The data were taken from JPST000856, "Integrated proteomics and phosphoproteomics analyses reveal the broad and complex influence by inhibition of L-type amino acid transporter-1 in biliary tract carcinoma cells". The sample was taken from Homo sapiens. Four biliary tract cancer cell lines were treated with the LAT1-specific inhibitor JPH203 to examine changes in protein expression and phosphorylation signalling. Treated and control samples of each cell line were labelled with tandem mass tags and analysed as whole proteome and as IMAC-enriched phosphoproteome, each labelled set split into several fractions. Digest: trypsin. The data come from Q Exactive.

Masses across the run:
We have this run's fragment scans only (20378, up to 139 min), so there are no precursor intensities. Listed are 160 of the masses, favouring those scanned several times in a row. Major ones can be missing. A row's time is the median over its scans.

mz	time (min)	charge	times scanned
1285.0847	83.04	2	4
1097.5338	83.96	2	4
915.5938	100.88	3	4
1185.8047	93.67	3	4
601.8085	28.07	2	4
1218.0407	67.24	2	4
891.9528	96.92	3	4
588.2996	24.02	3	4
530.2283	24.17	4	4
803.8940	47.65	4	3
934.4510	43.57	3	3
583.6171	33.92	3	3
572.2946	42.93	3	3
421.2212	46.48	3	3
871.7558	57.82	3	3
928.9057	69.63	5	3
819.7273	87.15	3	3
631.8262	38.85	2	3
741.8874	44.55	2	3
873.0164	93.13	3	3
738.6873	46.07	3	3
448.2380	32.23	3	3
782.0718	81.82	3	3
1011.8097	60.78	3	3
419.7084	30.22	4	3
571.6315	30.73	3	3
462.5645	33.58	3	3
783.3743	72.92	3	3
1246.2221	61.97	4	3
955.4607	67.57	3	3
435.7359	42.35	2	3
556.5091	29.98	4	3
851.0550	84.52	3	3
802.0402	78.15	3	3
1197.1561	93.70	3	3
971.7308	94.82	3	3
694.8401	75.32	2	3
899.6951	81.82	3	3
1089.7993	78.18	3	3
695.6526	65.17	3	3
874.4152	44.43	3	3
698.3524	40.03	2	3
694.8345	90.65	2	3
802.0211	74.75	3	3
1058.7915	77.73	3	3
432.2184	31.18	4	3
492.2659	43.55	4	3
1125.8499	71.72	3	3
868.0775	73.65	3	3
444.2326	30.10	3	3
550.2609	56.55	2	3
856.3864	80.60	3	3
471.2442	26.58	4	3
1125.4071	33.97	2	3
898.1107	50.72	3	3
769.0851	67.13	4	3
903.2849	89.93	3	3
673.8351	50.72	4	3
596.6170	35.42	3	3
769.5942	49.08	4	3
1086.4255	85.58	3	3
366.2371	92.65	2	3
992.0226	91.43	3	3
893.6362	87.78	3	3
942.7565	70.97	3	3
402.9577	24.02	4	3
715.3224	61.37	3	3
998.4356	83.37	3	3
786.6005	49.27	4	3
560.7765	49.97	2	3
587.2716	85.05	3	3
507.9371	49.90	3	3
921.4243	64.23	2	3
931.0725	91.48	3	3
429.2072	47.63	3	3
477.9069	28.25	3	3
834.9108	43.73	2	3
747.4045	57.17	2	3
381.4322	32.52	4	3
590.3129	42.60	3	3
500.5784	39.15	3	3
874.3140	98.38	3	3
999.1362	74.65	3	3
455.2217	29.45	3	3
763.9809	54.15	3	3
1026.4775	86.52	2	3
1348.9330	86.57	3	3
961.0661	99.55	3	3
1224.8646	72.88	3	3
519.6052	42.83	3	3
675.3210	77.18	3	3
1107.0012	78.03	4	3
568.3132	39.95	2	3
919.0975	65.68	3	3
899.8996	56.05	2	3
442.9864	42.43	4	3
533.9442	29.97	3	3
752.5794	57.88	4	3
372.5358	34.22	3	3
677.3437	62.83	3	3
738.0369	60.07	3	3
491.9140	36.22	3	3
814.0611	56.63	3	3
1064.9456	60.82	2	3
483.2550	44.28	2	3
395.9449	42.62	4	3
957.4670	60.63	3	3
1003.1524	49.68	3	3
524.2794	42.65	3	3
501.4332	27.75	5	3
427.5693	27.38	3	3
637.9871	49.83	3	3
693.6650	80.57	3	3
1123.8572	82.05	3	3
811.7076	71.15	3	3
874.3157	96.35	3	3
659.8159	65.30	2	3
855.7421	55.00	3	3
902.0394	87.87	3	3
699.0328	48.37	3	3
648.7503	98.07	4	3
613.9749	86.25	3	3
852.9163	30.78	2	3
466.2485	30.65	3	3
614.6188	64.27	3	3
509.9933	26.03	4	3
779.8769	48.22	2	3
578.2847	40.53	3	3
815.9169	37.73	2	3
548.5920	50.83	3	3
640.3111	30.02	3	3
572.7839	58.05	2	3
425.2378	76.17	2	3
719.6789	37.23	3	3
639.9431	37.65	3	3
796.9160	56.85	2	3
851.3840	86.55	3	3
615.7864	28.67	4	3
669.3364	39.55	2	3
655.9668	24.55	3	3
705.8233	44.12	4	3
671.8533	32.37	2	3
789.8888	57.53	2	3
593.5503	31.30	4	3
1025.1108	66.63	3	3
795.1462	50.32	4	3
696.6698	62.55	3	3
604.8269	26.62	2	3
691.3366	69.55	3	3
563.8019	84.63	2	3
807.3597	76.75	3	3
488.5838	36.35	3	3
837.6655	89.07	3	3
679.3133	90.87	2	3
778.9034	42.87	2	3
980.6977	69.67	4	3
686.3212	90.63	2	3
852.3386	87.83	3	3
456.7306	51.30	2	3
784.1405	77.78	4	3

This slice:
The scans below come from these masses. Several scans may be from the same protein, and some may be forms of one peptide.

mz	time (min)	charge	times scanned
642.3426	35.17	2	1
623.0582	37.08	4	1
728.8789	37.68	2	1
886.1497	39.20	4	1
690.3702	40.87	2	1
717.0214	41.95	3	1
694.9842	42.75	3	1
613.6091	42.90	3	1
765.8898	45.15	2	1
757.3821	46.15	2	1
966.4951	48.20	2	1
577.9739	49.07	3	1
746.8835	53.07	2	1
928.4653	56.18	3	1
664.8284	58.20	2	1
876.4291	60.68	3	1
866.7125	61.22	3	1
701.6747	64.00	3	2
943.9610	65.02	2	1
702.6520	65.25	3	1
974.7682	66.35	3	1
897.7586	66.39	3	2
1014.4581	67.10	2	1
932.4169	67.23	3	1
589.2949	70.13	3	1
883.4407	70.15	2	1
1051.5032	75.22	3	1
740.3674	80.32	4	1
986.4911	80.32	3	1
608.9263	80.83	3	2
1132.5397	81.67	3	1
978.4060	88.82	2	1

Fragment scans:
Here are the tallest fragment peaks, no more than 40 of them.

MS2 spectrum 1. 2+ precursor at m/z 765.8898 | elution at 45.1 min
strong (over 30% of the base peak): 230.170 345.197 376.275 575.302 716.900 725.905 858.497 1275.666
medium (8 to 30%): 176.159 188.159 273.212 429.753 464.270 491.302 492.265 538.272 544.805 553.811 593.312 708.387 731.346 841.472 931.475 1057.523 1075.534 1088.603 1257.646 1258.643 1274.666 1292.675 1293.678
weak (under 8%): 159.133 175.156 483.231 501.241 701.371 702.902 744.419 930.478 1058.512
Peak annotations: y1 at 376.28, y2 at 491.30, y5 at 858.50, y5 2+ at 429.75, b1 at 345.20, b2 at 492.27, y4-NH3 at 744.42, y5-NH3 at 841.47, y7-H3PO4 at 1088.60, y7-H3PO4 2+ at 544.81, b3-H3PO4 at 575.30, b7-H3PO4 at 1057.52, a2 at 464.27, precursor-H3PO4 2+ at 716.90, int. PNRD at 483.23, cleaved tag at 230.17
Proposed peptides:
1. [+229.1629]-DFT[+79.9663]PNRDK[+229.1629] [0.99]

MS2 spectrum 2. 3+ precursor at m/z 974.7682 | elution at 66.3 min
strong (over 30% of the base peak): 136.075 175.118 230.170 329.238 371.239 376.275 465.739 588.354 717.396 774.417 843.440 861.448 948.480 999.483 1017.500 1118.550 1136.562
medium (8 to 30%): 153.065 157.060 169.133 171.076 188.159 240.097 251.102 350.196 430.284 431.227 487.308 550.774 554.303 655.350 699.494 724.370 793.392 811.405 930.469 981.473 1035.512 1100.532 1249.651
Peak annotations: y1 at 175.12, y3 at 371.24, b1 at 329.24, b2 at 430.28, b3 at 487.31, b4 at 588.35, b5 at 717.40, b6 at 774.42, b7 at 861.45, b8 at 948.48, b9 at 1035.51, b10 at 1136.56, b11 at 1249.65, y6-H3PO4 at 554.30, y7-H3PO4 at 655.35, b7-H2O at 843.44, b8-H2O at 930.47, b9-H2O at 1017.50, b10-H2O at 1118.55, imm Y at 136.08, cleaved tag at 230.17
Proposed peptides:
1. [+229.1629]-VTGTEGSSSTLVDYTSTSS[+79.9663]TGGS[+79.9663]PVR [0.30]
2. [+229.1629]-VTGTEGSSSTLVDYTSTS[+79.9663]STGGS[+79.9663]PVR [0.25]
3. [+229.1629]-VTGTEGSSSTLVDYTST[+79.9663]SSTGGS[+79.9663]PVR [0.20]
4. [+229.1629]-VTGTEGSSSTLVDYTS[+79.9663]TSSTGGS[+79.9663]PVR [0.15]

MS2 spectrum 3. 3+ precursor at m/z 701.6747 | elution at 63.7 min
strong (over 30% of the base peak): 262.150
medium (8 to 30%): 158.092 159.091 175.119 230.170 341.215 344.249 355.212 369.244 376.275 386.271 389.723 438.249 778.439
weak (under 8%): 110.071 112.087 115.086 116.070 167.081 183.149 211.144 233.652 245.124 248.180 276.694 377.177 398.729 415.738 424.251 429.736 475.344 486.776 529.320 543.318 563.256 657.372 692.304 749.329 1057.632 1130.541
Peak annotations: y1 at 175.12, y2 at 262.15, b1 at 386.27, b4 2+ at 355.21, y1-NH3 at 158.09, y2-NH3 at 245.12, b2-NH3 2+ at 233.65, b5-H3PO4 at 778.44, b5-H3PO4 2+ at 389.72, b6-H3PO4 2+ at 438.25, b7-H3PO4 2+ at 486.78, b8-H3PO4 2+ at 543.32, b10-H3PO4 2+ at 657.37, int. PI-CO at 183.15, int. PI at 211.14, imm R-NH3 at 112.09, imm W at 159.09, cleaved tag at 230.17
Proposed peptides:
1. [+229.1629]-RPPES[+79.9663]PPIVEEWNSR as its M+1 isotope [0.70]

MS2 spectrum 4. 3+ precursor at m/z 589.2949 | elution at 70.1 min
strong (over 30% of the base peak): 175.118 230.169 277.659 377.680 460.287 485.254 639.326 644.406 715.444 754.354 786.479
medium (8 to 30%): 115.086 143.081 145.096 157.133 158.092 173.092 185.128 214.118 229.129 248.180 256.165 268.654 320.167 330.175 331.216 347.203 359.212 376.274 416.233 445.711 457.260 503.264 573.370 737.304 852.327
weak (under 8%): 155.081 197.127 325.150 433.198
Peak annotations: y1 at 175.12, y3 at 347.20, y4 at 460.29, y5 at 573.37, y6 at 644.41, y7 at 715.44, y8 at 786.48, b1 at 359.21, b2 at 416.23, b5 at 737.30, b6 at 852.33, y1-NH3 at 158.09, y2-NH3 at 229.13, y3-NH3 at 330.18, b3-H3PO4 at 485.25, b5-H3PO4 at 639.33, b6-H3PO4 at 754.35, a1 at 331.22, int. AA-CO at 115.09, int. AA at 143.08, int. TA-CO at 145.10, int. PG at 155.08, int. AL-CO at 157.13, int. TA at 173.09, int. AL at 185.13, int. AAA at 214.12, int. AAL at 256.17, cleaved tag at 230.17
Proposed peptides:
1. [+229.1629]-EGS[+79.9663]PGDQAAALLTAR [0.99]

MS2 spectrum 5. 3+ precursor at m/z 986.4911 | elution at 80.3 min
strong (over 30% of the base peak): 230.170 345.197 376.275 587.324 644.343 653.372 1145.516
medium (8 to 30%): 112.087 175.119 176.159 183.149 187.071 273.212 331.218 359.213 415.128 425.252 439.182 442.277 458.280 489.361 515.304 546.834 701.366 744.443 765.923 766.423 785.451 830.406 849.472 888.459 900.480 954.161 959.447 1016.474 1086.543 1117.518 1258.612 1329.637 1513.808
Peak annotations: y1 at 175.12, b1 at 345.20, b2 at 458.28, b3 at 515.30, b4 at 644.34, b5 at 701.37, b6 at 830.41, b7 at 959.45, b8 at 1016.47, b9 at 1145.52, b11 at 1329.64, y6-H3PO4 at 653.37, y10-H3PO4 2+ at 546.83, y14-H3PO4 2+ at 765.92, a9 at 1117.52, int. GE at 187.07, int. PPED at 439.18, imm R-NH3 at 112.09, cleaved tag at 230.17, y14-H3PO4 2+ isotope at 766.42
Proposed peptides:
1. [+229.1629]-DLGEGEEGELAPPEDLLGRPQALS[+79.9663]R [0.99]

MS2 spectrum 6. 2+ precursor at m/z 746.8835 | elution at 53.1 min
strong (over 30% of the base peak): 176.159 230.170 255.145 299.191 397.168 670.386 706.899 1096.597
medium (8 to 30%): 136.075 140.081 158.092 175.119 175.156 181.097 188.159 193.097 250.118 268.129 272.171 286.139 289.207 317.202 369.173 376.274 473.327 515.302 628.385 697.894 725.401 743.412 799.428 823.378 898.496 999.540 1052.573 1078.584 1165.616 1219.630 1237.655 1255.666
Peak annotations: y1 at 175.12, y2 at 272.17, y6 at 670.39, y7 at 799.43, y8 at 898.50, y9 at 999.54, y10 at 1096.60, b1 at 397.17, b5 at 823.38, y1-NH3 at 158.09, y2-NH3 at 255.15, y10-H2O at 1078.58, b5-H3PO4 at 725.40, a1 at 369.17, precursor-H3PO4 2+ at 697.89, int. PST-H2O at 268.13, int. PST at 286.14, cleaved tag at 230.17
Proposed peptides:
1. [+229.1629]-S[+79.9663]PTVEPSTLPR [0.99]

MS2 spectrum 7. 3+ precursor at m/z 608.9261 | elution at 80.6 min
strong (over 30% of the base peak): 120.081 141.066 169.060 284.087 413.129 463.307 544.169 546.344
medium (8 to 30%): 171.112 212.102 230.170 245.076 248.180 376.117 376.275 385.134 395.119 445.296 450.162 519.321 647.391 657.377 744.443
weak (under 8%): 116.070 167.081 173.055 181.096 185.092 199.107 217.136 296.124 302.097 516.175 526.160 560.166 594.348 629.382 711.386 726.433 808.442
Peak annotations: y1 at 376.28, y2 at 463.31, y3 at 594.35, y2-H2O at 445.30, b2-H3PO4 at 169.06, b3-H3PO4 at 284.09, b4-H3PO4 at 413.13, b5-H3PO4 at 560.17, int. PT-CO at 171.11, int. GD at 173.06, int. PT-H2O at 181.10, int. PT at 199.11, int. DE at 245.08, int. GDE at 302.10, imm F at 120.08, cleaved tag at 230.17
Proposed peptides:
1. [+42.0106]-S[+79.9663]GDEM[+15.9949]IFDPTMSK[+229.1629] [0.98]

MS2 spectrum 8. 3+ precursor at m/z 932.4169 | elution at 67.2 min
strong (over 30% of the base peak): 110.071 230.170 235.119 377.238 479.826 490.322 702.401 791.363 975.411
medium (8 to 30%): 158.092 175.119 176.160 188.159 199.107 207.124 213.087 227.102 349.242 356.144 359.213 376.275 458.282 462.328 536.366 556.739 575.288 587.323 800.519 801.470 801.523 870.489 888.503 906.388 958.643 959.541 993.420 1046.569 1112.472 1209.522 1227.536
Peak annotations: y1 at 175.12, y7 at 575.29, y9 at 791.36, y10 at 906.39, b1 at 377.24, b2 at 490.32, b4 at 702.40, b5 at 801.47, b6 at 888.50, b7 at 959.54, b8 at 1046.57, y1-NH3 at 158.09, y11-H3PO4 at 975.41, y12-H3PO4 at 1112.47, y12-H3PO4 2+ at 556.74, y13-H3PO4 at 1209.52, b6-H2O at 870.49, a1 at 349.24, a2 at 462.33, int. PE-CO at 199.11, int. PH-CO at 207.12, int. PD at 213.09, int. PE at 227.10, int. PH at 235.12, int. PEE at 356.14, imm H at 110.07, cleaved tag at 230.17
Proposed peptides:
1. [+229.1629]-FLPDVSASSPEEPHS[+79.9663]DSEGAGSGAR [0.90]
2. [+229.1629]-FLPDVSASS[+79.9663]PEEPHSDSEGAGSGAR [0.10]

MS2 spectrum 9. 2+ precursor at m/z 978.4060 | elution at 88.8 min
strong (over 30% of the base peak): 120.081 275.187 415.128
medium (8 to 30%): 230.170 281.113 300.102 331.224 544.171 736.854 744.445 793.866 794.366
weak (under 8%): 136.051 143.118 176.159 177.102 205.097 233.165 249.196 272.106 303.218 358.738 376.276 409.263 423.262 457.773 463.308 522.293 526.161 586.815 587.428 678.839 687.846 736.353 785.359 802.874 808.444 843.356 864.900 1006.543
Peak annotations: y1 at 376.28, y2 at 463.31, y5 at 808.44, y5-CH4SO at 744.45, y7-CH4SO at 1006.54, b3-H3PO4 at 300.10, b4-H3PO4 at 415.13, b5-H3PO4 at 544.17, imm F at 120.08, cleaved tag at 230.17
Proposed peptides:
1. [+42.0106]-MS[+79.9663]GDEMIFDPTM[+15.9949]SK[+229.1629] [0.90]

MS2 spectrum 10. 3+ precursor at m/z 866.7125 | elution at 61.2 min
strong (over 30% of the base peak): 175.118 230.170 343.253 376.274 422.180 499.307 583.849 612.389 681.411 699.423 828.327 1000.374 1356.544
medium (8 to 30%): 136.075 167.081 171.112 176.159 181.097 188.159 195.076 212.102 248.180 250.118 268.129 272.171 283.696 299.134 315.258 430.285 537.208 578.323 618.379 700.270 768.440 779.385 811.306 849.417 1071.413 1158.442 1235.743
Peak annotations: y1 at 175.12, y3 at 422.18, y4 at 537.21, y5 at 700.27, y6 at 828.33, y8 at 1000.37, y9 at 1071.41, y10 at 1158.44, y12 at 1356.54, b1 at 343.25, b2 at 430.29, y6-NH3 at 811.31, b3-H3PO4 at 499.31, b4-H3PO4 at 612.39, b5-H3PO4 at 699.42, b5-H2O at 779.39, a1 at 315.26, imm Y at 136.08, cleaved tag at 230.17
Proposed peptides:
1. [+229.1629]-LSS[+79.9663]LSSQTEPTSAGDQYDC[+57.0215]SR [0.80]
2. [+229.1629]-LSSLS[+79.9663]SQTEPTSAGDQYDC[+57.0215]SR [0.15]

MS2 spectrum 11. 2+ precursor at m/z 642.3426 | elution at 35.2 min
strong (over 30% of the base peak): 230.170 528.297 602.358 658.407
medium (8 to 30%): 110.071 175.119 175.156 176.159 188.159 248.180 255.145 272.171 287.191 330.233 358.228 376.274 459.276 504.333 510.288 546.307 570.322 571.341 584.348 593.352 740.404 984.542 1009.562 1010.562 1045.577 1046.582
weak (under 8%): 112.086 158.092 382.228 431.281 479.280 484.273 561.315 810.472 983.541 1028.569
Peak annotations: y1 at 376.27, y2 at 504.33, y4 at 658.41, b1 at 287.19, b2 at 358.23, b3 at 459.28, b4-H3PO4 at 528.30, a2 at 330.23, a3 at 431.28, precursor-H3PO4 2+ at 593.35, cleaved tag at 230.17
Proposed peptides:
1. [+229.1629]-GATS[+79.9663]PGQK[+229.1629] [0.99]

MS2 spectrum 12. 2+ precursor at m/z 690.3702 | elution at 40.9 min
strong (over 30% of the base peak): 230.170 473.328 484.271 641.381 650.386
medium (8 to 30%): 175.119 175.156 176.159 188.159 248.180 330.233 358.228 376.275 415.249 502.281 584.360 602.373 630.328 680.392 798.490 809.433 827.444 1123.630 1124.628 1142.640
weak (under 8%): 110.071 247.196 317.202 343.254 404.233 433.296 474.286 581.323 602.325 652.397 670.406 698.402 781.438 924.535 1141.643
Peak annotations: y1 at 376.28, y2 at 473.33, y3 at 602.37, y5 at 798.49, b1 at 358.23, b2 at 415.25, y3-H2O at 584.36, y7-H3PO4 at 924.54, b3-H3PO4 at 484.27, b4-H3PO4 at 581.32, b5-H3PO4 at 680.39, b6-H3PO4 at 809.43, a1 at 330.23, precursor-H3PO4 2+ at 641.38, cleaved tag at 230.17
Proposed peptides:
1. [+229.1629]-QGS[+79.9663]PVEPK[+229.1629] [0.99]

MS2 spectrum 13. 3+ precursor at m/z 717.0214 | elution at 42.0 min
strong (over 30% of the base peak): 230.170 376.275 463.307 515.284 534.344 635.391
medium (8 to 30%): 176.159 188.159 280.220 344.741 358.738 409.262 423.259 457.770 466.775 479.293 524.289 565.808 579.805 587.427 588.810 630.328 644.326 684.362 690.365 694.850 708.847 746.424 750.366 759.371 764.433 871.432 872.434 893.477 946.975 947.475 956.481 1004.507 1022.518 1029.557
Peak annotations: y1 at 376.28, y2 at 463.31, y3 at 534.34, y4 at 635.39, y5 at 764.43, y6 at 893.48, y7 at 1022.52, b1 at 587.43, b2 2+ at 358.74, b3 2+ at 423.26, y5-H2O at 746.42, y7-H2O at 1004.51, b4-H3PO4 2+ at 457.77, b5-H3PO4 at 1029.56, b5-H3PO4 2+ at 515.28, b6-H3PO4 2+ at 579.81, b7-H3PO4 2+ at 644.33, b8-H3PO4 2+ at 708.85, b9-H3PO4 2+ at 759.37, precursor-H3PO4 3+ at 684.36, cleaved tag at 230.17
Proposed peptides:
1. [+229.1629]-K[+229.1629]EES[+79.9663]DEEETASK[+229.1629] [0.99]

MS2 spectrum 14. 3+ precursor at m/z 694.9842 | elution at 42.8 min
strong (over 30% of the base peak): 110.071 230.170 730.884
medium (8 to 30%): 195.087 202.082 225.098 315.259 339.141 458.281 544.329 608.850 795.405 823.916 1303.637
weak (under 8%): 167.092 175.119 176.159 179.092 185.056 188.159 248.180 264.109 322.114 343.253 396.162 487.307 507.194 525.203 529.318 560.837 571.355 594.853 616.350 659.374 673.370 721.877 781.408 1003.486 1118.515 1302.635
Peak annotations: b1 at 343.25, b2 at 458.28, b3 at 529.32, b4 at 616.35, b5 2+ at 487.31, b6 2+ at 544.33, b7 2+ at 608.85, b8 2+ at 673.37, b9 2+ at 730.88, b10 2+ at 795.41, b11 2+ at 823.92, y2-H3PO4 at 202.08, y3-H3PO4 at 339.14, y4-H3PO4 at 396.16, y5-H3PO4 at 525.20, b9-H2O 2+ at 721.88, a1 at 315.26, int. GH-CO at 167.09, int. GH at 195.09, imm H at 110.07, cleaved tag at 230.17
Proposed peptides:
1. [+229.1629]-IDASK[+229.1629]NEEDEGHS[+79.9663]N [0.99]

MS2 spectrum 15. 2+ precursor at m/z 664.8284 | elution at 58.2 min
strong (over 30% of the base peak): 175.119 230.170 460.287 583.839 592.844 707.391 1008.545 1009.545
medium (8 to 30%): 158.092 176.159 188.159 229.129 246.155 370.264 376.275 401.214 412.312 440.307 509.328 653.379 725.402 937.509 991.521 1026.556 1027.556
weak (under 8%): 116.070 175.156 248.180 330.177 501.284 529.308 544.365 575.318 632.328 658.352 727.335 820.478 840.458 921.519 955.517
Peak annotations: y1 at 175.12, y2 at 246.16, y4 at 460.29, y5 at 575.32, b2 at 440.31, y1-NH3 at 158.09, y2-NH3 at 229.13, y3-NH3 at 330.18, y6-CH4SO at 658.35, b3-H3PO4 at 509.33, a2 at 412.31, cleaved tag at 230.17
Proposed peptides:
1. [+229.1629]-PLS[+79.9663]M[+15.9949]DLTAR [0.99]

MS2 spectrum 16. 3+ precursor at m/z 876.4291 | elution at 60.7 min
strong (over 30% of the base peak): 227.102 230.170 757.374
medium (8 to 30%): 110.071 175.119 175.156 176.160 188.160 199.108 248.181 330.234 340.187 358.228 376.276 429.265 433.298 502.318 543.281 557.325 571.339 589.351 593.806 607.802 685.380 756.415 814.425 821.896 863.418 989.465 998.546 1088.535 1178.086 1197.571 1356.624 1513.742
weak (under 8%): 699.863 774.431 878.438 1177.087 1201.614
Peak annotations: y1 at 376.28, y2 at 433.30, b1 at 358.23, b2 at 429.27, b3 at 557.33, b4 at 685.38, b5 at 814.43, b7 2+ at 543.28, b8 2+ at 607.80, b10 2+ at 699.86, b11 at 1513.74, b11 2+ at 757.37, b12 2+ at 821.90, b13 2+ at 878.44, y3-H3PO4 at 502.32, y4-H3PO4 at 589.35, y6-H3PO4 at 774.43, b8-NH3 at 1197.57, a1 at 330.23, cleaved tag at 230.17
Proposed peptides:
1. [+229.1629]-QAQQERDELADEIANSS[+79.9663]GK[+229.1629] [0.80]
2. [+229.1629]-QAQQERDELADEIANS[+79.9663]SGK[+229.1629] [0.15]

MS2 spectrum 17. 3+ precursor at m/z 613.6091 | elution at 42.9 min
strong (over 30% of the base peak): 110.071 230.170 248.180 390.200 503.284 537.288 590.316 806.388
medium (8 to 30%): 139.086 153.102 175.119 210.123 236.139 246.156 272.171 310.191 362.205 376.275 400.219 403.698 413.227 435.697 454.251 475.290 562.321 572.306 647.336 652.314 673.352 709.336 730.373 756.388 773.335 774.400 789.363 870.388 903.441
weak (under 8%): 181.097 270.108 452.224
Peak annotations: y1 at 175.12, y2 at 246.16, y4 at 454.25, y7 at 773.34, y8 at 870.39, y8 2+ at 435.70, b1 at 390.20, b2 at 503.28, b3 at 590.32, y5-CH4SO at 537.29, y6-CH4SO at 652.31, y7-CH4SO at 709.34, y8-CH4SO at 806.39, y8-CH4SO 2+ at 403.70, y9-CH4SO at 903.44, b3-H2O at 572.31, b4-H2O at 673.35, b5-H3PO4 at 774.40, a1 at 362.21, a2 at 475.29, a3 at 562.32, int. PGD at 270.11, imm H at 110.07, cleaved tag at 230.17
Proposed peptides:
1. [+229.1629]-C[+57.0215]LSTT[+79.9663]PPGDM[+15.9949]AHAR [0.85]
2. [+229.1629]-C[+57.0215]LST[+79.9663]TPPGDM[+15.9949]AHAR [0.15]

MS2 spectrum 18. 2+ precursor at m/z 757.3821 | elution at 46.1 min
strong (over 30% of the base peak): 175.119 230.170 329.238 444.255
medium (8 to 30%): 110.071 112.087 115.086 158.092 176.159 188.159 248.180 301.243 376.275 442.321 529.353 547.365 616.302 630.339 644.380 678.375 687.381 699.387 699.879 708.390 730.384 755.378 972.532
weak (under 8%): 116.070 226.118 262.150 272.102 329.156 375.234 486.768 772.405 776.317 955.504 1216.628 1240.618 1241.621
Peak annotations: none made
Proposed peptides: unassigned

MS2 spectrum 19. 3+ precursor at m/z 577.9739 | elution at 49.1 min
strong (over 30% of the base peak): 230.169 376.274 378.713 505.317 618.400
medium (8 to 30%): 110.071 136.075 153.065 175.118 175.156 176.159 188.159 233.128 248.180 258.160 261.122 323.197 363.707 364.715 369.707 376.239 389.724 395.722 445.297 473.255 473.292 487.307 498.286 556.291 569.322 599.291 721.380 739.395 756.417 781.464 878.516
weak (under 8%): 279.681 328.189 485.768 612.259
Peak annotations: y1 at 376.27, y2 at 505.32, y3 at 618.40, y4 at 781.46, y5 at 878.52, b2 2+ at 258.16, y2-H2O at 487.31, b2-NH3 at 498.29, b3-NH3 at 569.32, b4-H3PO4 2+ at 328.19, b5-H3PO4 at 756.42, b5-H3PO4 2+ at 378.71, int. PY-CO at 233.13, int. PY at 261.12, imm Y at 136.08, cleaved tag at 230.17
Proposed peptides:
1. [+229.1629]-ERAS[+79.9663]TPYIEK[+229.1629] [0.85]
2. [+229.1629]-ERAST[+79.9663]PYIEK[+229.1629] [0.15]

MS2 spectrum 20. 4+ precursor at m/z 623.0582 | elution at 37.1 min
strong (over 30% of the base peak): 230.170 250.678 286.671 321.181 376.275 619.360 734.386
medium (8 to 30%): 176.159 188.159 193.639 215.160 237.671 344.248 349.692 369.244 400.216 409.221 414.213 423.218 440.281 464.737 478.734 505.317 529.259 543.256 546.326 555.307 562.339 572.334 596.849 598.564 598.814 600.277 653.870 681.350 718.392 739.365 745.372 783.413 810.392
Peak annotations: y1 at 376.28, y2 at 505.32, y3 at 562.34, y4 at 619.36, b1 2+ at 193.64, b3 at 572.33, b3 2+ at 286.67, b2-NH3 at 440.28, b3-NH3 at 555.31, b4-H3PO4 2+ at 321.18, b5-H3PO4 2+ at 349.69, b6-H3PO4 2+ at 414.21, b7-H3PO4 2+ at 478.73, b8-H3PO4 2+ at 543.26, b9-H3PO4 2+ at 600.28, cleaved tag at 230.17
Proposed peptides:
1. [+229.1629]-RADS[+79.9663]GEEENTK[+229.1629]NGGEK[+229.1629] as its M+1 isotope [0.90]

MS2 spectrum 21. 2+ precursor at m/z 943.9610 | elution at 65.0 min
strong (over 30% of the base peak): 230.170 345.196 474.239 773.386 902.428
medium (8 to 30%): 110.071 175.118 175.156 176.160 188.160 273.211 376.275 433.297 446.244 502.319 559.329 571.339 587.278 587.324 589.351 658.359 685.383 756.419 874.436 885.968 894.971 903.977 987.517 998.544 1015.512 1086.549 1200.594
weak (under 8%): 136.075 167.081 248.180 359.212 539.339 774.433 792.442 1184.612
Peak annotations: y1 at 376.28, y2 at 433.30, b1 at 345.20, b2 at 474.24, b3 at 587.32, b4 at 658.36, b5 at 773.39, b6 at 902.43, b7 at 1015.51, b8 at 1086.55, b9 at 1200.59, y3-H3PO4 at 502.32, y4-H3PO4 at 589.35, y6-H3PO4 at 774.43, a2 at 446.24, a3 at 559.33, a6 at 874.44, a7 at 987.52, precursor-H3PO4 2+ at 894.97, cleaved tag at 230.17
Proposed peptides:
1. [+229.1629]-DELADEIANSS[+79.9663]GK[+229.1629] [0.85]
2. [+229.1629]-DELADEIANS[+79.9663]SGK[+229.1629] [0.10]

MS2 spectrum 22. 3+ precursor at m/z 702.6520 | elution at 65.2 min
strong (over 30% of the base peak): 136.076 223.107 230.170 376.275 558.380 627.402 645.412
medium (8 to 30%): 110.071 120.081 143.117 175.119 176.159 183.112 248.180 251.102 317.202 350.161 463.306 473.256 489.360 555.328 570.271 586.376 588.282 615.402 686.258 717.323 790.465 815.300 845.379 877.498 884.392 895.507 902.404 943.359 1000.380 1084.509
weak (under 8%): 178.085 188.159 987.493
Peak annotations: y1 at 376.28, y2 at 489.36, b1 at 317.20, b4 at 686.26, b5 at 815.30, b6 at 943.36, b7 at 1000.38, y3-H3PO4 at 558.38, y4-H3PO4 at 645.41, y6-H3PO4 at 895.51, b3-H3PO4 at 473.26, b4-H3PO4 at 588.28, b5-H3PO4 at 717.32, b6-H3PO4 at 845.38, b7-H3PO4 at 902.40, int. SY-CO at 223.11, int. SY at 251.10, imm Y at 136.08, cleaved tag at 230.17
Proposed peptides:
1. [+229.1629]-SSS[+79.9663]DEQGLSYSS[+79.9663]LK[+229.1629] [0.45]
2. [+229.1629]-SS[+79.9663]SDEQGLSYSS[+79.9663]LK[+229.1629] [0.45]

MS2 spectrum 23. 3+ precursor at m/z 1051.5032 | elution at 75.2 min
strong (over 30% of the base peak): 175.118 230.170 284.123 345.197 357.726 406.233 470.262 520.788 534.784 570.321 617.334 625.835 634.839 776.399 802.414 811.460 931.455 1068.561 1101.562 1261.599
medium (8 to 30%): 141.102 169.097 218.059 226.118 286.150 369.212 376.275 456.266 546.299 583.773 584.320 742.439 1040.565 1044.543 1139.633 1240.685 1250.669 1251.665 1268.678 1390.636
Peak annotations: y1 at 175.12, y5 at 546.30, y6 at 617.33, y8 at 802.41, y9 at 931.46, y10 at 1044.54, y11 at 1101.56, y12 at 1261.60, y13 at 1390.64, b1 at 345.20, b4 at 742.44, b7 2+ at 583.77, y2-NH3 at 286.15, b5-H3PO4 at 811.46, b5-H3PO4 2+ at 406.23, b6-H3PO4 2+ at 470.26, b7-H3PO4 at 1068.56, b7-H3PO4 2+ at 534.78, b8-H3PO4 2+ at 584.32, b9-H3PO4 at 1268.68, b9-H3PO4 2+ at 634.84, b12-H3PO4 2+ at 776.40, int. PA-CO at 141.10, int. PA at 169.10, int. C[+57.0215]G at 218.06, int. PAD at 284.12, int. VTPA at 369.21, cleaved tag at 230.17
Proposed peptides:
1. [+229.1629]-DRQLS[+79.9663]QEVTPADLEC[+57.0215]GLEGQAGSVQR [0.99]

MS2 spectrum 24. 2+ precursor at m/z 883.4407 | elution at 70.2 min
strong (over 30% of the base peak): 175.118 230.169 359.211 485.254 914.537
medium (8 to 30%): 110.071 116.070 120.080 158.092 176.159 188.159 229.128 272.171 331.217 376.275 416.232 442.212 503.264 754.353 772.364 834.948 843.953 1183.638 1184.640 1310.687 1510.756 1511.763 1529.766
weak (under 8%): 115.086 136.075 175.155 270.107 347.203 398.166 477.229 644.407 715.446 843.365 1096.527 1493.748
The same neutral mass as scan 4, in a different charge state and at about the same time. Recurring here: that scan's b1, b2, y1, y3, y6 and y7.
Peak annotations: y1 at 175.12, y3 at 347.20, y6 at 644.41, y7 at 715.45, y9 at 914.54, y12 at 1183.64, b1 at 359.21, b2 at 416.23, y1-NH3 at 158.09, y2-NH3 at 229.13, b3-H3PO4 at 485.25, b6-H3PO4 at 754.35, a1 at 331.22, int. PGD at 270.11, int. PGDQ at 398.17, cleaved tag at 230.17, y12 isotope at 1184.64
Proposed peptides:
1. [+229.1629]-EGS[+79.9663]PGDQAAALLTAR [0.99]

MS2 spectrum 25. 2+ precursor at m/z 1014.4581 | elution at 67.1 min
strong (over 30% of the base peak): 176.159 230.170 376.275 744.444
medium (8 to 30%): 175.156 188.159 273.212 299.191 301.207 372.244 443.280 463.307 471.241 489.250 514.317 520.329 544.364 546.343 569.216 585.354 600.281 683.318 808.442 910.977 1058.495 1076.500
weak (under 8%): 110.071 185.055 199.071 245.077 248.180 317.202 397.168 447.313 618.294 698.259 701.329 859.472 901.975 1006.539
Compared with scan 9, the neutral mass is about 72.10 Da heavier. The peaks in common include scan 9's y1, y2 and y5.
Peak annotations: y1 at 376.28, y2 at 463.31, y5 at 808.44, b1 at 397.17, b3 at 569.22, b4 at 698.26, y3-CH4SO at 546.34, y5-CH4SO at 744.44, y6-CH4SO at 859.47, y7-CH4SO at 1006.54, b3-H3PO4 at 471.24, b4-H3PO4 at 600.28, cleaved tag at 230.17
Proposed peptides:
1. [+229.1629]-S[+79.9663]GDEM[+15.9949]IFDPTM[+15.9949]SK[+229.1629] [0.99]

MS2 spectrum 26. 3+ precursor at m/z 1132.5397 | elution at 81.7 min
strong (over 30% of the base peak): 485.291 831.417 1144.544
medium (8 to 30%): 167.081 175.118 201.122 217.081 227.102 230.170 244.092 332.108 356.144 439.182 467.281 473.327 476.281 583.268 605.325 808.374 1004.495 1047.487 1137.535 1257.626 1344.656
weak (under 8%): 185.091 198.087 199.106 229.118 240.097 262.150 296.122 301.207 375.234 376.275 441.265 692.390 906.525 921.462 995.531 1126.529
Peak annotations: y1 at 175.12, y2 at 262.15, y3 at 375.23, y4 at 476.28, y5 at 605.33, y7 at 831.42, y9 at 1047.49, y10 at 1144.54, y11 at 1257.63, y12 at 1344.66, b1 at 301.21, b3 at 583.27, b5 at 808.37, b6 at 921.46, b8 at 1137.54, b3-H3PO4 at 485.29, b7-H2O at 1004.50, precursor-H2O 3+ at 1126.53, int. PS-H2O at 167.08, int. PS at 185.09, int. EP-CO at 199.11, int. SL at 201.12, int. TD at 217.08, int. EP at 227.10, int. DL at 229.12, int. DQ at 244.09, int. SED at 332.11, int. EPE at 356.14, cleaved tag at 230.17
Proposed peptides:
1. [+229.1629]-ATT[+79.9663]PQLTDVSEDLDQQSLPSEPEETLSR [0.75]
2. [+229.1629]-AT[+79.9663]TPQLTDVSEDLDQQSLPSEPEETLSR [0.25]

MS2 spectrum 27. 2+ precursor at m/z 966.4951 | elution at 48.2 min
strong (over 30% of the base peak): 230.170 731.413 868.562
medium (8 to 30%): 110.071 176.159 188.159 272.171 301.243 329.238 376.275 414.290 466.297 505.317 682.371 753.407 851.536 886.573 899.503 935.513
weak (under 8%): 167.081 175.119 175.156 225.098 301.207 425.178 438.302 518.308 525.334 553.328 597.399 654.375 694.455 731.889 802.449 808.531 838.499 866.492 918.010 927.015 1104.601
Peak annotations: y1 at 376.28, y2 at 505.32, y4 at 731.41, y5 at 802.45, y6 at 899.50, b1 at 329.24, b2 at 466.30, b3 at 553.33, b4 at 682.37, b5 at 753.41, b6 at 866.49, b7-H3PO4 at 935.51, a1 at 301.24, a2 at 438.30, a3 at 525.33, a4 at 654.38, a6 at 838.50, int. HSEA at 425.18, imm H at 110.07, cleaved tag at 230.17
Proposed peptides:
1. [+229.1629]-VHSEAIS[+79.9663]PAPEEK[+229.1629] [0.99]

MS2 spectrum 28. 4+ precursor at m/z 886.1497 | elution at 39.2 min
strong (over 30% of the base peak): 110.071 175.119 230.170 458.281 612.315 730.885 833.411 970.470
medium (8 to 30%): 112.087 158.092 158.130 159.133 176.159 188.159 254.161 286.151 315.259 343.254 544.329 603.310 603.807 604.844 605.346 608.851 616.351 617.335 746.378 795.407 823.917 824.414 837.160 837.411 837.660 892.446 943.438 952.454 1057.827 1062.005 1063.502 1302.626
Compared with scan 14, the neutral mass is about 1458.64 Da heavier. Recurring here: that scan's b1, b2, b4, b6 2+, b7 2+, b9 2+, b10 2+ and b11 2+.
Peak annotations: y1 at 175.12, y6 at 617.34, y7 at 746.38, y8 at 833.41, y9 at 970.47, y11 2+ at 612.32, b1 at 343.25, b2 at 458.28, b4 at 616.35, b6 2+ at 544.33, b7 2+ at 608.85, b9 2+ at 730.89, b10 2+ at 795.41, b11 2+ at 823.92, b12 2+ at 892.45, y1-NH3 at 158.09, y2-NH3 at 286.15, y9-H2O at 952.45, y11-H2O 2+ at 603.31, y11-NH3 2+ at 603.81, a1 at 315.26, int. PR at 254.16, imm H at 110.07, imm R-NH3 at 112.09, cleaved tag at 230.17, b11 2+ isotope at 824.41
Proposed peptides:
1. [+229.1629]-IDASK[+229.1629]NEEDEGHS[+79.9663]NSS[+79.9663]PRHSEAATAQR [0.55]
2. [+229.1629]-IDASK[+229.1629]NEEDEGHSNS[+79.9663]S[+79.9663]PRHSEAATAQR [0.40]

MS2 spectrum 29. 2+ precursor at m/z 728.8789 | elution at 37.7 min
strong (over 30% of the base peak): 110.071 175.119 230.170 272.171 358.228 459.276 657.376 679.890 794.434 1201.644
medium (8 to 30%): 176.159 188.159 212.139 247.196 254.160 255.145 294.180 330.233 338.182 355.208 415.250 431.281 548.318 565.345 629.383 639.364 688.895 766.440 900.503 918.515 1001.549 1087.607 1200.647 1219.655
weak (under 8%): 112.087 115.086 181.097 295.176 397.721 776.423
Peak annotations: y1 at 175.12, y2 at 272.17, b1 at 358.23, b2 at 459.28, b4 at 657.38, b5 at 794.43, b5 2+ at 397.72, y2-H2O at 254.16, y2-NH3 at 255.15, y3-H3PO4 at 355.21, y5-H3PO4 at 565.35, y8-H3PO4 at 900.50, y9-H3PO4 at 1001.55, b4-H2O at 639.36, b5-H2O at 776.42, b8-H3PO4 at 1087.61, a1 at 330.23, a2 at 431.28, a4 at 629.38, a5 at 766.44, precursor-H3PO4 2+ at 679.89, imm H at 110.07, imm R-NH3 at 112.09, cleaved tag at 230.17
Proposed peptides:
1. [+229.1629]-QTPTHPLT[+79.9663]PR [0.99]

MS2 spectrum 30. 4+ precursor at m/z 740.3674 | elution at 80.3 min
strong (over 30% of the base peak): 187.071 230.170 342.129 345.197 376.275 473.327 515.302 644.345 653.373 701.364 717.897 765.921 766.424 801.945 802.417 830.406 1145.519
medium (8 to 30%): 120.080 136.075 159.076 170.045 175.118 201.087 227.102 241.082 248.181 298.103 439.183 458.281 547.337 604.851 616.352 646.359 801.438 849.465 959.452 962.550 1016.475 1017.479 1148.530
Peak annotations: y1 at 175.12, b1 at 345.20, b2 at 458.28, b3 at 515.30, b4 at 644.35, b5 at 701.36, b6 at 830.41, b7 at 959.45, b8 at 1016.48, b9 at 1145.52, y6-H3PO4 at 653.37, y14-H3PO4 2+ at 765.92, y15-H3PO4 2+ at 801.44, a4 at 616.35, a6 at 802.42, int. PED at 342.13, int. PPED at 439.18, cleaved tag at 230.17, y14-H3PO4 2+ isotope at 766.42, y15-H3PO4 2+ isotope at 801.95, b8 isotope at 1017.48
Proposed peptides:
1. [+229.1629]-DLGEGEEGELAPPEDLLGRPQALS[+79.9663]R as its M+1 isotope [0.99]

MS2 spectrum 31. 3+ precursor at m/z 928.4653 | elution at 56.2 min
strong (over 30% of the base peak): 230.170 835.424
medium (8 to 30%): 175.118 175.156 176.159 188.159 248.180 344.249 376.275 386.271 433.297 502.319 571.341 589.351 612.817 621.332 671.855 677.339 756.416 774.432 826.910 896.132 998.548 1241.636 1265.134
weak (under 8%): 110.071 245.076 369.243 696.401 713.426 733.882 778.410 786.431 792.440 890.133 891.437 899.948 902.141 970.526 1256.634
Peak annotations: y1 at 376.28, y2 at 433.30, b1 at 386.27, b4 at 713.43, b6 at 970.53, b8 2+ at 621.33, b12 2+ at 835.42, b13 2+ at 899.95, y3-H3PO4 at 502.32, y4-H3PO4 at 589.35, y6-H3PO4 at 774.43, b4-NH3 at 696.40, b8-NH3 2+ at 612.82, b9-NH3 2+ at 677.34, b10-NH3 2+ at 733.88, b12-NH3 2+ at 826.91, b13-NH3 2+ at 891.44, int. DE at 245.08, cleaved tag at 230.17
Proposed peptides:
1. [+229.1629]-RQAQQERDELADEIANSS[+79.9663]GK[+229.1629] [0.80]
2. [+229.1629]-RQAQQERDELADEIANS[+79.9663]SGK[+229.1629] [0.15]

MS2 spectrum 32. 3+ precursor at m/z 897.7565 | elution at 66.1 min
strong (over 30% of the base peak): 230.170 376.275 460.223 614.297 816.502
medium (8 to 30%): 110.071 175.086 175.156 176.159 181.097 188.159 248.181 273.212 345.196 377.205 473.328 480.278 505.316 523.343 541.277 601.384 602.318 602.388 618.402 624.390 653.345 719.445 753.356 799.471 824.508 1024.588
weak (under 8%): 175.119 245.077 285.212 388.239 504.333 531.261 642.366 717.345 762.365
Peak annotations: y1 at 376.28, y2 at 523.34, y3 at 624.39, y5 at 824.51, y7 at 1024.59, b1 at 345.20, b2 at 460.22, b3 at 531.26, b4-H3PO4 at 614.30, b8-H3PO4 2+ at 541.28, cleaved tag at 230.17
Proposed peptides:
1. [+229.1629]-DDAT[+79.9663]PVRDEPM[+15.9949]DAESITFK[+229.1629] [0.99]

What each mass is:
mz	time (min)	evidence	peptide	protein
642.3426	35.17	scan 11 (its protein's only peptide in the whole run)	[+229.1629]-GATS[+79.9663]PGQK[+229.1629]	WDR43 (rests on one peptide)
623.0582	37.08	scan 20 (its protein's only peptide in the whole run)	[+229.1629]-RADS[+79.9663]GEEENTK[+229.1629]NGGEK[+229.1629] as its M+1 isotope	PBDC1 (rests on one peptide)
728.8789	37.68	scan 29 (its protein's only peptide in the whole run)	[+229.1629]-QTPTHPLT[+79.9663]PR	ORC1 (rests on one peptide)
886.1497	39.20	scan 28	[+229.1629]-IDASK[+229.1629]NEEDEGHS[+79.9663]NSS[+79.9663]PRHSEAATAQR (site uncertain)	HNRNPD
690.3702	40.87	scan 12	[+229.1629]-QGS[+79.9663]PVEPK[+229.1629]	KIAA1671
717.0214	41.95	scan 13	[+229.1629]-K[+229.1629]EES[+79.9663]DEEETASK[+229.1629]	KIAA1671
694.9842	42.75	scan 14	[+229.1629]-IDASK[+229.1629]NEEDEGHS[+79.9663]N	HNRNPD
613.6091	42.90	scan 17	[+229.1629]-C[+57.0215]LSTT[+79.9663]PPGDM[+15.9949]AHAR (site uncertain)	KIAA1671
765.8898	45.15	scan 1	[+229.1629]-DFT[+79.9663]PNRDK[+229.1629]	RBBP6
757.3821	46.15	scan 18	unlabelled	-
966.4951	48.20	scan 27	[+229.1629]-VHSEAIS[+79.9663]PAPEEK[+229.1629]	KIAA1671
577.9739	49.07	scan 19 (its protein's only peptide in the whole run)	[+229.1629]-ERAS[+79.9663]TPYIEK[+229.1629] (site uncertain)	TBRG4 (rests on one peptide)
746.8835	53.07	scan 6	[+229.1629]-S[+79.9663]PTVEPSTLPR	KIAA1671
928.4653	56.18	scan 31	[+229.1629]-RQAQQERDELADEIANSS[+79.9663]GK[+229.1629] (site uncertain)	MYH9
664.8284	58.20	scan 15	[+229.1629]-PLS[+79.9663]M[+15.9949]DLTAR	KIAA1671
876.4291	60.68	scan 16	[+229.1629]-QAQQERDELADEIANSS[+79.9663]GK[+229.1629] (site uncertain)	MYH9
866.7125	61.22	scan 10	[+229.1629]-LSS[+79.9663]LSSQTEPTSAGDQYDC[+57.0215]SR (site uncertain)	KIAA1671
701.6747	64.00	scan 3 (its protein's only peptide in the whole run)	[+229.1629]-RPPES[+79.9663]PPIVEEWNSR as its M+1 isotope (uncertain)	RAMAC (or a close relative), if the peptide is right (rests on one peptide)
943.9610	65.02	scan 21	[+229.1629]-DELADEIANSS[+79.9663]GK[+229.1629] (site uncertain)	MYH9
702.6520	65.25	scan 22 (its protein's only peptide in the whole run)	[+229.1629]-SSS[+79.9663]DEQGLSYSS[+79.9663]LK[+229.1629] (site uncertain)	IL1RAP (rests on one peptide)
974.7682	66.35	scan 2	[+229.1629]-VTGTEGSSSTLVDYTSTSS[+79.9663]TGGS[+79.9663]PVR (site uncertain)	RBBP6
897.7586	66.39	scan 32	[+229.1629]-DDAT[+79.9663]PVRDEPM[+15.9949]DAESITFK[+229.1629]	RBBP6
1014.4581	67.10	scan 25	[+229.1629]-S[+79.9663]GDEM[+15.9949]IFDPTM[+15.9949]SK[+229.1629]	EIF2S2
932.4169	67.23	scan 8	[+229.1629]-FLPDVSASSPEEPHS[+79.9663]DSEGAGSGAR (site uncertain)	RETREG2
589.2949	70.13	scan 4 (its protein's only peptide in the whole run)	[+229.1629]-EGS[+79.9663]PGDQAAALLTAR	ZNF655 (rests on one peptide)
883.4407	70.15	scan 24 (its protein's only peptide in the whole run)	[+229.1629]-EGS[+79.9663]PGDQAAALLTAR	ZNF655 (rests on one peptide)
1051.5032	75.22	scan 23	[+229.1629]-DRQLS[+79.9663]QEVTPADLEC[+57.0215]GLEGQAGSVQR	KIAA1671
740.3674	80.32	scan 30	[+229.1629]-DLGEGEEGELAPPEDLLGRPQALS[+79.9663]R as its M+1 isotope	RETREG2
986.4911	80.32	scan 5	[+229.1629]-DLGEGEEGELAPPEDLLGRPQALS[+79.9663]R	RETREG2
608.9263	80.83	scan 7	[+42.0106]-S[+79.9663]GDEM[+15.9949]IFDPTMSK[+229.1629]	EIF2S2
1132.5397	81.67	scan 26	[+229.1629]-ATT[+79.9663]PQLTDVSEDLDQQSLPSEPEETLSR (site uncertain)	RETREG2
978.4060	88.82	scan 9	[+42.0106]-MS[+79.9663]GDEMIFDPTM[+15.9949]SK[+229.1629]	EIF2S2

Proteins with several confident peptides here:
- Scans 1, 2 and 32: 3 peptides of E3 ubiquitin-protein ligase RBBP6 (RBBP6, Q7Z6E9). These scans cover residues 981-999, 1255-1280 and 1466-1473 of its 1792 residues.
- Scans 5, 8, 26 and 30: 3 peptides of Reticulophagy regulator 2 (RETREG2, Q8NC44). These scans cover residues 124-148 and 328-380 of its 543 residues.
- Scans 6, 10, 12, 13, 15, 17, 23 and 27: 8 peptides of Uncharacterized protein KIAA1671 (KIAA1671, Q9BY89). These scans cover residues 282-290, 631-644, 743-755, 770-795, 1017-1024, 1224-1234, 1572-1592 and 1698-1709 of its 1806 residues.
- Scans 7, 9 and 25: 2 peptides of Eukaryotic translation initiation factor 2 subunit 2 (EIF2S2, P20042). These scans cover residues 1-14 of its 333 residues.
- Scans 14 and 28: 2 peptides of Heterogeneous nuclear ribonucleoprotein D0 (HNRNPD, Q14103). These scans cover residues 68-94 of its 355 residues.
- Scans 16, 21 and 31: 3 peptides of Myosin-9 (MYH9, P35579). These scans cover residues 1697-1716 of its 1960 residues.